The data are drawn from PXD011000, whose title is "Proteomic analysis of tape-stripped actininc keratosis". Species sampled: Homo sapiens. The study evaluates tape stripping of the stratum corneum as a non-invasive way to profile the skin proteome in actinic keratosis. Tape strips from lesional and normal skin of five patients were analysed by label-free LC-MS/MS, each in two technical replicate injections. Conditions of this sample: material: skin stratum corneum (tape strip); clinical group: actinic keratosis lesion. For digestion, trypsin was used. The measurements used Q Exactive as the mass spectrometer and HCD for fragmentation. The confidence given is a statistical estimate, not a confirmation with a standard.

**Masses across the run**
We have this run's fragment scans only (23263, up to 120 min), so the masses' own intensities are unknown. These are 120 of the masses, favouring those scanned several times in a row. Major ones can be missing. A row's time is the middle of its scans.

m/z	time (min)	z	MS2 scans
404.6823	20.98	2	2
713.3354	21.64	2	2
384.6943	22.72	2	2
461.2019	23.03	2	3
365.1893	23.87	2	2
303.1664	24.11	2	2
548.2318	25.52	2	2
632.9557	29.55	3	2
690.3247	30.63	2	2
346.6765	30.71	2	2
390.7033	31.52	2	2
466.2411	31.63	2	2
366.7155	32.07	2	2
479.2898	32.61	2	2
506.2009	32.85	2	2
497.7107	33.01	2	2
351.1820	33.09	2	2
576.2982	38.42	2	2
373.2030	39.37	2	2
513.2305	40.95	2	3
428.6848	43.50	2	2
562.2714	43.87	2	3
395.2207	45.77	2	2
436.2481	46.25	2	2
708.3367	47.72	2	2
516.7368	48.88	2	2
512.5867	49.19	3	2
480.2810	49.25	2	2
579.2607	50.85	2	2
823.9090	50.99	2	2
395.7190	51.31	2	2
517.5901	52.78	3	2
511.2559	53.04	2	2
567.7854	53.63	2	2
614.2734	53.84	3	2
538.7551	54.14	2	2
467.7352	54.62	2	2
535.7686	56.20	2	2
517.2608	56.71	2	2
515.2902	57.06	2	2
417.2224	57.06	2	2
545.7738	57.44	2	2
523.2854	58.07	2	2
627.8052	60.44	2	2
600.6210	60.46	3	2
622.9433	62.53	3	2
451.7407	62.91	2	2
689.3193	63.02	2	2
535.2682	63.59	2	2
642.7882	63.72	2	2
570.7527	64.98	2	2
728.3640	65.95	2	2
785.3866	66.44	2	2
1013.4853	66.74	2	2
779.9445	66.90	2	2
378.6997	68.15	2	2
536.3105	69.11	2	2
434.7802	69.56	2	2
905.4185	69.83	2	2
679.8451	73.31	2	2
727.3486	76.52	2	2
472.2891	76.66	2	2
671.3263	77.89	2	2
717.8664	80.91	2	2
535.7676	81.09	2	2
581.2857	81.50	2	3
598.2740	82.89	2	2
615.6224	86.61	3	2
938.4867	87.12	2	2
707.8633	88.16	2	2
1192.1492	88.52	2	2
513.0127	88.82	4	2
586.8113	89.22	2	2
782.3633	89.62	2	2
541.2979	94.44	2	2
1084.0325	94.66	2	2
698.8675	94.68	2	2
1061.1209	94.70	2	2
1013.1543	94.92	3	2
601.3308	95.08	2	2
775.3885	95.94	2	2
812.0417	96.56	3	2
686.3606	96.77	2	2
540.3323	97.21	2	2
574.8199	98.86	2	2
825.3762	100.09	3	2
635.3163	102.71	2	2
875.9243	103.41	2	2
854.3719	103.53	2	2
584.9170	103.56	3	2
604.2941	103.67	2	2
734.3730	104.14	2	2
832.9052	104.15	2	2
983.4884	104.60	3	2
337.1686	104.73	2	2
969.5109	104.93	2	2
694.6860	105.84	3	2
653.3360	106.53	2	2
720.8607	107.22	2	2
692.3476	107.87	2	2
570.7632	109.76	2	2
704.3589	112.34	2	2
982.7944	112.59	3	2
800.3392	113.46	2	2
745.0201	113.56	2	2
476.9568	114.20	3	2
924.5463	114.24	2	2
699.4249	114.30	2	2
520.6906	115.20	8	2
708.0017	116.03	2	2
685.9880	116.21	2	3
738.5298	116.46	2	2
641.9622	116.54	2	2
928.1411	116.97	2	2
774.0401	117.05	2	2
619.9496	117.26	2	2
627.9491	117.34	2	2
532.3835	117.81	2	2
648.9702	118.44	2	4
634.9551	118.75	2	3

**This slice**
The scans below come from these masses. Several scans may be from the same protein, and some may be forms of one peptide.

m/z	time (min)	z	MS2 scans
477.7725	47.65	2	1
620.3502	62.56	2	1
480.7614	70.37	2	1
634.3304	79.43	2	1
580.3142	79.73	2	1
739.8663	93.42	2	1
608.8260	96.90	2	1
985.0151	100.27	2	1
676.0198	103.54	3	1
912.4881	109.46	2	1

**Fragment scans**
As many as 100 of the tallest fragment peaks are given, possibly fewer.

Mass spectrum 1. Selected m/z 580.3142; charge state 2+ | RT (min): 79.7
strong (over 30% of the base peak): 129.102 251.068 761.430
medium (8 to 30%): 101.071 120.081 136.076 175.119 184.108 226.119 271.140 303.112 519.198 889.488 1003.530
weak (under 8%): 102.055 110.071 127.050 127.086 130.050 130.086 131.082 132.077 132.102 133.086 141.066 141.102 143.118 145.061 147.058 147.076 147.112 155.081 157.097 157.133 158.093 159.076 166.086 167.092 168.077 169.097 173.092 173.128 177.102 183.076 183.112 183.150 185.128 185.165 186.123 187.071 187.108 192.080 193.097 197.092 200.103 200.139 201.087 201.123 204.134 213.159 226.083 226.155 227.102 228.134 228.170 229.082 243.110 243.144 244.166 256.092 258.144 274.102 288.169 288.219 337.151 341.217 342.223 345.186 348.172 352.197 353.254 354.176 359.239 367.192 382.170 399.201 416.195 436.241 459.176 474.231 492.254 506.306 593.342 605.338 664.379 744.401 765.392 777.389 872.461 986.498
Explained peaks: 101.071 imm Q, 120.081 imm F, 129.102 a1, 131.082 internal AS-CO, 141.066 internal AS-H2O, 141.102 internal PA-CO, 157.097 b1, 157.133 internal AI-CO, 158.093 y1-NH3, 159.076 internal AS, 169.097 internal PA, 175.119 y1, 185.128 internal AI, 226.119 internal QP, 243.110 internal NQ, 243.144 a2, 271.140 b2, 288.169 y5-H2O++, 359.239 y3, 382.170 b3-NH3, 399.201 b3, 436.241 y8-H2O++, 474.231 internal PASFA, 506.306 y4, 593.342 y5, 664.379 y6, 744.401 y7-NH3, 761.430 y7, 872.461 y8-NH3, 889.488 y8, 986.498 y9-NH3, 1003.530 y9
Proposed sequence: [Carbamidomethyl]-VNQPASFAIR (85%); something unlisted (15%)
Protein: Filamin-B (FLNB, O75369)

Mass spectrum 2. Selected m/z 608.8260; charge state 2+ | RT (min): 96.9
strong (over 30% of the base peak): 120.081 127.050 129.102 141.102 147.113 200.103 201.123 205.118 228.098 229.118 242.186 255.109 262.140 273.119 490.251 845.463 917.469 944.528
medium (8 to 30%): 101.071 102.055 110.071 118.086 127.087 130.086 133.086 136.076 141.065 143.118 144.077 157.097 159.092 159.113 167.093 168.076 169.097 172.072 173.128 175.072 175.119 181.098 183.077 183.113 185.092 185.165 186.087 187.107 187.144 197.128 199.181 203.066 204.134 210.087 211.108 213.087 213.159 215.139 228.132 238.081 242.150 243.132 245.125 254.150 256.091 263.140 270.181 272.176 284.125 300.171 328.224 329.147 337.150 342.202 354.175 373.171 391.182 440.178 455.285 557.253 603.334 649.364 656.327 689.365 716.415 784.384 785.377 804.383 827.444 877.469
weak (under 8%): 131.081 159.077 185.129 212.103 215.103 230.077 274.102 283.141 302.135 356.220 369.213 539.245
Explained peaks: 102.055 imm E, 129.102 y1-H2O, 130.086 y1-NH3, 144.077 a1, 147.113 y1, 172.072 b1, 245.125 a2, 255.109 b2-H2O, 256.091 b2-NH3, 262.140 y2, 273.119 b2, 342.202 internal VEL, 354.175 b3-H2O, 356.220 internal ELL, 373.171 y3-H2O, 391.182 y3, 455.285 internal VELL, 490.251 y4, 603.334 y5, 716.415 y6, 827.444 y7-H2O, 845.463 y7, 944.528 y8
Proposed sequence: [Carbamidomethyl]-NTVELLVEDK (85%); something unlisted (15%)
Protein: Filamin-B (FLNB, O75369)

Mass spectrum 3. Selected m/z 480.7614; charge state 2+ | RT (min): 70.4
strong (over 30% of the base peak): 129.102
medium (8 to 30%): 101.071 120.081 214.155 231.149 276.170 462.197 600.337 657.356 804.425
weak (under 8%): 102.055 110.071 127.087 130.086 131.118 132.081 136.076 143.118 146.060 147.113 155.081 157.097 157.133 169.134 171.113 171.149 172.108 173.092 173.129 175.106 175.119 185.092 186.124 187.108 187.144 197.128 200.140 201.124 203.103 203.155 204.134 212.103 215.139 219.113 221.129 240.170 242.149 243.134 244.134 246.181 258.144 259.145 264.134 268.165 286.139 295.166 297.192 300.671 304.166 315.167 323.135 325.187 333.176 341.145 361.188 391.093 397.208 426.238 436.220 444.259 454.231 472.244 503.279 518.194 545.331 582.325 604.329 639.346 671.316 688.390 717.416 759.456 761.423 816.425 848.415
Explained peaks: 102.055 imm E, 120.081 imm F, 127.087 internal GP-CO, 129.102 a1, 130.086 y1-NH3, 143.118 internal GI-CO, 147.113 y1, 155.081 internal GP, 157.097 b1, 171.113 internal GI, 186.124 y2-H2O, 187.108 y2-NH3, 204.134 y2, 212.103 internal GPG, 215.139 internal IE-CO, 243.134 internal IE, 268.165 internal PGI, 276.170 a2, 300.671 y6++, 304.166 b2, 315.167 y3-H2O, 325.187 internal GPGI, 333.176 y3, 361.188 b3, 397.208 internal PGIE, 454.231 internal PGIEG, 472.244 parent-NH3++, 503.279 y5, 582.325 y6-H2O, 600.337 y6, 639.346 y7-H2O, 657.356 y7, 804.425 y8
Proposed sequence: [Carbamidomethyl]-VFGPGIEGK (90%)
Protein: Filamin-B (FLNB, O75369)

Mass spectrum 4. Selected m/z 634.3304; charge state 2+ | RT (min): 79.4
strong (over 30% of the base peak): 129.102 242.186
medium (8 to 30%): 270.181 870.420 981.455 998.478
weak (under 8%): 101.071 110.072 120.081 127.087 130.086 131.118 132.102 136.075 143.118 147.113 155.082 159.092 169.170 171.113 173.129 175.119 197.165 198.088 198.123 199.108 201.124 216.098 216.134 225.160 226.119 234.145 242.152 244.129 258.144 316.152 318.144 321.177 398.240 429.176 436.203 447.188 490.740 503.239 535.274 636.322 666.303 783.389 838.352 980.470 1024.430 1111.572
Explained peaks: 101.071 imm Q, 120.081 imm F, 129.102 a1, 130.086 y1-NH3, 147.113 y1, 173.129 internal TV-CO, 198.088 internal QS-H2O, 201.124 internal TV, 216.098 internal QS, 216.134 y2-H2O, 234.145 y2, 242.152 internal LQ, 242.186 a2, 270.181 b2, 316.152 internal TVD, 321.177 y3, 398.240 b3, 436.203 y4, 490.740 y9-H2O++, 535.274 y5, 636.322 y6, 783.389 y7, 870.420 y8, 980.470 y9-H2O, 981.455 y9-NH3, 998.478 y9, 1111.572 y10
Proposed sequence: [Carbamidomethyl]-VLQSFTVDSSK (85%); something unlisted (15%)
Protein: Filamin-B (FLNB, O75369)

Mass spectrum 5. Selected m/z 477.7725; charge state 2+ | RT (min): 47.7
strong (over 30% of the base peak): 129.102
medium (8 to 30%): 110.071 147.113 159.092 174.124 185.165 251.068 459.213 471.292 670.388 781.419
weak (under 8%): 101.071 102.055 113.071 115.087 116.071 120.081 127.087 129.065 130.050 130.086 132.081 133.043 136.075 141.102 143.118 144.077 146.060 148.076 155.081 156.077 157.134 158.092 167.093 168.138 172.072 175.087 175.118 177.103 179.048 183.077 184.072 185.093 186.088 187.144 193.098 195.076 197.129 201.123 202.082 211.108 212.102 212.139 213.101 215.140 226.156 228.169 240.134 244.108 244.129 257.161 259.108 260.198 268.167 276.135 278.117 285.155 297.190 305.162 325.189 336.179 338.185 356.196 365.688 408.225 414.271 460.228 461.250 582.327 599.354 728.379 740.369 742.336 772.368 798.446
Explained peaks: 101.071 imm Q, 127.087 internal GP-CO, 129.102 a1, 130.086 y1-NH3, 147.113 y1, 155.081 internal GP, 158.092 internal QG-CO, 186.088 internal QG, 212.102 internal GPG, 257.161 a2, 260.198 y2, 268.167 internal PGL, 285.155 b2, 325.189 internal GPGL, 338.185 b3-H2O, 356.196 b3, 414.271 y4, 471.292 y5, 582.327 y6-NH3, 599.354 y6, 670.388 y7, 781.419 y8-NH3, 798.446 y8
Proposed sequence: [Carbamidomethyl]-VQAQGPGLK (90%)
Protein: Filamin-B (FLNB, O75369)

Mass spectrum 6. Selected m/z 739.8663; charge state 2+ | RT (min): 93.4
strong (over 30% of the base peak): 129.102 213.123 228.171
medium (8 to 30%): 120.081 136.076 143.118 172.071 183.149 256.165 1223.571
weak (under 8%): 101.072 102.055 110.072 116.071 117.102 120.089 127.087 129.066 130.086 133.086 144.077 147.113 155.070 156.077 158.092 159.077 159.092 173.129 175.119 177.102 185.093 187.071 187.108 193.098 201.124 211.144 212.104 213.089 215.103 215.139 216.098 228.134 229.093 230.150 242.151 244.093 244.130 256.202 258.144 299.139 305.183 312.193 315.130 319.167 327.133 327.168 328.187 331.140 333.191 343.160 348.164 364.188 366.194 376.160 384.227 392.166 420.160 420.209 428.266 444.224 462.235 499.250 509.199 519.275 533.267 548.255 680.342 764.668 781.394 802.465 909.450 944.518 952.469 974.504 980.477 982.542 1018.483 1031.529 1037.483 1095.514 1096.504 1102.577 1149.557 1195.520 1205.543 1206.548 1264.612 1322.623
Explained peaks: 101.072 imm Q, 102.055 imm E, 120.081 imm F, 129.102 a1, 130.086 y1-NH3, 147.113 y1, 159.077 internal DA-CO, 159.092 imm W, 187.071 internal DA, 216.098 internal QD-CO, 228.134 internal VQ, 228.171 a2, 244.093 internal QD, 256.165 b2, 315.130 internal QDA, 333.191 y2, 343.160 internal VQD, 384.227 b3, 444.224 y3-H2O, 462.235 y3, 499.250 b4, 533.267 y4, 548.255 y9++, 680.342 y5, 781.394 y6, 909.450 y7, 980.477 y8, 1095.514 y9, 1205.543 y10-H2O, 1206.548 y10-NH3, 1223.571 y10, 1322.623 y11
Proposed sequence: [Carbamidomethyl]-VVQDAQTFAEWK (85%); something unlisted (15%)
Protein: Alpha-N-acetylgalactosaminidase (NAGA, P17050)

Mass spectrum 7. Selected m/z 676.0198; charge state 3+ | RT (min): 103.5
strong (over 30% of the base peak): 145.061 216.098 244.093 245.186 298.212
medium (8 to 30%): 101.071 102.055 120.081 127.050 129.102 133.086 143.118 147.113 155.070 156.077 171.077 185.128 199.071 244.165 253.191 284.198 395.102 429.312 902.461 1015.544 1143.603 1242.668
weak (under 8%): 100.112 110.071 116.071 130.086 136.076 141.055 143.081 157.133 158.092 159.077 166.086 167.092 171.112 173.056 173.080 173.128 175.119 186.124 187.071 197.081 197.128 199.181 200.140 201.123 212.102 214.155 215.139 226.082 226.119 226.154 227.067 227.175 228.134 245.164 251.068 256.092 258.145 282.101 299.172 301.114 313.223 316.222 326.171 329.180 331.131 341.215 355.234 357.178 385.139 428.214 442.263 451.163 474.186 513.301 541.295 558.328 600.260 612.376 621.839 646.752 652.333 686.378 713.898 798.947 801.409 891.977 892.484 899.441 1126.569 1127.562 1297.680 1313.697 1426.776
Explained peaks: 101.071 imm Q, 102.055 imm E, 129.102 y1-H2O, 130.086 y1-NH3, 145.061 a1, 147.113 y1, 173.056 b1, 216.098 a2, 226.082 b2-H2O, 226.154 y2-H2O, 244.093 b2, 244.165 y2, 284.198 internal GLL, 298.212 internal LLA, 299.172 internal AVQ, 301.114 b3, 341.215 internal VQI, 355.234 y3-NH3, 357.178 internal GEGL, 442.263 internal VQIT, 474.186 internal TDQE, 541.295 y5-NH3, 558.328 y5, 600.260 b6, 621.839 y11++, 686.378 y6, 713.898 y13++, 798.947 y15++, 801.409 y7, 891.977 y17++, 902.461 y8, 1015.544 y9, 1126.569 y10-NH3, 1143.603 y10, 1242.668 y11, 1313.697 y12, 1426.776 y13
Proposed sequence: [Carbamidomethyl]-DAGEGLLAVQITDQEGKPK (80%); D[Carbamidomethyl]AGEGLLAVQITDQEGKPK (5%); something unlisted (15%)
Localization is not certain.
Protein: Filamin-B (FLNB, O75369)

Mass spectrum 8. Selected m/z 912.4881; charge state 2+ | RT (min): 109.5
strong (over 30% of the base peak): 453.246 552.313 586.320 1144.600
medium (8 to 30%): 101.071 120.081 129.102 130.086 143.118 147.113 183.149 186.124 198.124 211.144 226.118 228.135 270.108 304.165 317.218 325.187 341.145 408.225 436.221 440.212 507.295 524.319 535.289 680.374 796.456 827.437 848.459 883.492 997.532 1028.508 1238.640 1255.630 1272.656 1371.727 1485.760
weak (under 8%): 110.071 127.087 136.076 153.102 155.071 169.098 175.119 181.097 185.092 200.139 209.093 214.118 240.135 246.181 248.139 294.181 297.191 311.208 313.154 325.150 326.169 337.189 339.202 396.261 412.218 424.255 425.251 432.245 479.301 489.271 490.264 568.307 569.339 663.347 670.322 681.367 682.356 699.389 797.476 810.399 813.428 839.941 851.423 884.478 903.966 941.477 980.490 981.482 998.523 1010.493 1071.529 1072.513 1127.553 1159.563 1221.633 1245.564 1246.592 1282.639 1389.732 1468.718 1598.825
Explained peaks: 101.071 a1, 120.081 imm F, 129.102 y1-H2O, 130.086 y1-NH3, 147.113 y1, 183.149 internal PL-CO, 185.092 internal SP, 186.124 internal NV-CO, 198.124 a2, 200.139 internal LN-CO, 211.144 internal PL, 214.118 internal NV, 226.118 b2, 228.135 internal LN, 246.181 y2, 270.108 internal PGD, 311.208 a3, 317.218 y3, 325.187 internal PLN, 339.202 b3, 341.145 internal PGDA, 412.218 internal NSPL, 424.255 internal PLNV, 425.251 a4, 432.245 y4, 436.221 b4-NH3, 440.212 internal PGDAV, 453.246 b4, 489.271 y5, 490.264 y10-H2O++, 524.319 a5, 535.289 b5-NH3, 552.313 b5, 568.307 y6-H2O, 586.320 y6, 663.347 b6-NH3, 680.374 b6, 796.456 y8, 827.437 b7, 839.941 y16-NH3++, 848.459 y16++, 883.492 y9, 903.966 parent-NH3++, 941.477 b8, 997.532 y10, 1028.508 b9, 1144.600 y11, 1221.633 b11-NH3, 1238.640 b11, 1255.630 y12-NH3, 1272.656 y12, 1371.727 y13, 1485.760 y14
Proposed sequence: [Carbamidomethyl]-APLNVQFNSPLPGDAVK (85%); something unlisted (15%)
Protein: Filamin-B (FLNB, O75369)

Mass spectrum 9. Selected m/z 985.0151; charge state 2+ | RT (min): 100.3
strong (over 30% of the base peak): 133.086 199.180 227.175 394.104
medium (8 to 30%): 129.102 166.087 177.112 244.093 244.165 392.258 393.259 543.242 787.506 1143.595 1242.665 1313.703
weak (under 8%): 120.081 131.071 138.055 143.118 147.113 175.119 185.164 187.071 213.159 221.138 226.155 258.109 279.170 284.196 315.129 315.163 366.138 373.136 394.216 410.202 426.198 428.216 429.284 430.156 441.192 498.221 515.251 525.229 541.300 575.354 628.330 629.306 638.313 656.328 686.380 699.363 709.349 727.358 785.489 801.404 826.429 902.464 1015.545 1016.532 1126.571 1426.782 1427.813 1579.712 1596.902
Explained peaks: 129.102 y1-H2O, 147.113 y1, 187.071 b2, 226.155 y2-H2O, 244.093 b3, 244.165 y2, 258.109 internal AGE, 284.196 internal GLL, 315.129 internal QEG, 373.136 b4, 429.284 y4, 430.156 b5, 525.229 b6-H2O, 541.300 y5-NH3, 543.242 b6, 628.330 a7, 638.313 b7-H2O, 656.328 b7, 686.380 y6, 699.363 a8, 709.349 b8-H2O, 727.358 b8, 801.404 y7, 826.429 b9, 902.464 y8, 1015.545 y9, 1126.571 y10-NH3, 1143.595 y10, 1242.665 y11, 1313.703 y12, 1426.782 y13, 1596.902 y15
Proposed sequence: DAGEGLLAVQITDQEGKPK (99%)
Protein: Filamin-B (FLNB, O75369)

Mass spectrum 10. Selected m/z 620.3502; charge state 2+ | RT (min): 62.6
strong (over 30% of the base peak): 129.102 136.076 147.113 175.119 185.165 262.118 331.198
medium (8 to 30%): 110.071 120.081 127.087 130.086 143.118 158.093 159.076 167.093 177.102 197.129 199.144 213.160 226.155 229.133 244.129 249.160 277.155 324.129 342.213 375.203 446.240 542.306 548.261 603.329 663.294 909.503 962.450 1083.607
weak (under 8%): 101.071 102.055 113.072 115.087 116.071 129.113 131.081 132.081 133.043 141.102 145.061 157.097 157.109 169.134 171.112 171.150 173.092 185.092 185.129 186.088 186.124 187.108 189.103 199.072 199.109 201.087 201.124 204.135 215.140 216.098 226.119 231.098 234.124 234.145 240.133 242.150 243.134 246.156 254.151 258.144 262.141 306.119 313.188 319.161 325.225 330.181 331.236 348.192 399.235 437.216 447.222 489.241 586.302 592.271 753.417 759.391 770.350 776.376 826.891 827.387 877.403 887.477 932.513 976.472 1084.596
Explained peaks: 129.102 a1, 130.086 y1-NH3, 147.113 y1, 157.097 b1, 226.155 a2, 234.145 y2, 254.151 b2, 313.188 y3-H2O, 325.225 a3, 331.198 y3, 542.306 y10++, 759.391 y7, 887.477 y8, 909.503 b8, 1083.607 y10
Proposed sequence: [Carbamidomethyl]-VPVKDVVDPSK (90%)
Protein: Filamin-B (FLNB, O75369)

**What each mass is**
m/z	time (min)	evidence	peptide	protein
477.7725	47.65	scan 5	[Carbamidomethyl]-VQAQGPGLK	FLNB
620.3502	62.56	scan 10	[Carbamidomethyl]-VPVKDVVDPSK	FLNB
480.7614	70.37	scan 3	[Carbamidomethyl]-VFGPGIEGK	FLNB
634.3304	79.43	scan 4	[Carbamidomethyl]-VLQSFTVDSSK	FLNB
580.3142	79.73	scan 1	[Carbamidomethyl]-VNQPASFAIR	FLNB
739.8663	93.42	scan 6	[Carbamidomethyl]-VVQDAQTFAEWK	NAGA
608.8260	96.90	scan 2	[Carbamidomethyl]-NTVELLVEDK	FLNB
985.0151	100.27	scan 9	DAGEGLLAVQITDQEGKPK	FLNB
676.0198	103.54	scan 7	[Carbamidomethyl]-DAGEGLLAVQITDQEGKPK (site uncertain)	FLNB
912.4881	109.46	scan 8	[Carbamidomethyl]-APLNVQFNSPLPGDAVK	FLNB

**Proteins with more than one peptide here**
- Scans 1, 2, 3, 4, 5, 7, 8, 9 and 10: 8 peptides of Filamin-B (FLNB, O75369). These scans cover residues 400-409, 878-894, 1233-1241, 1331-1339, 1413-1423, 1439-1449, 1546-1564 and 2302-2311 of its 2602 residues.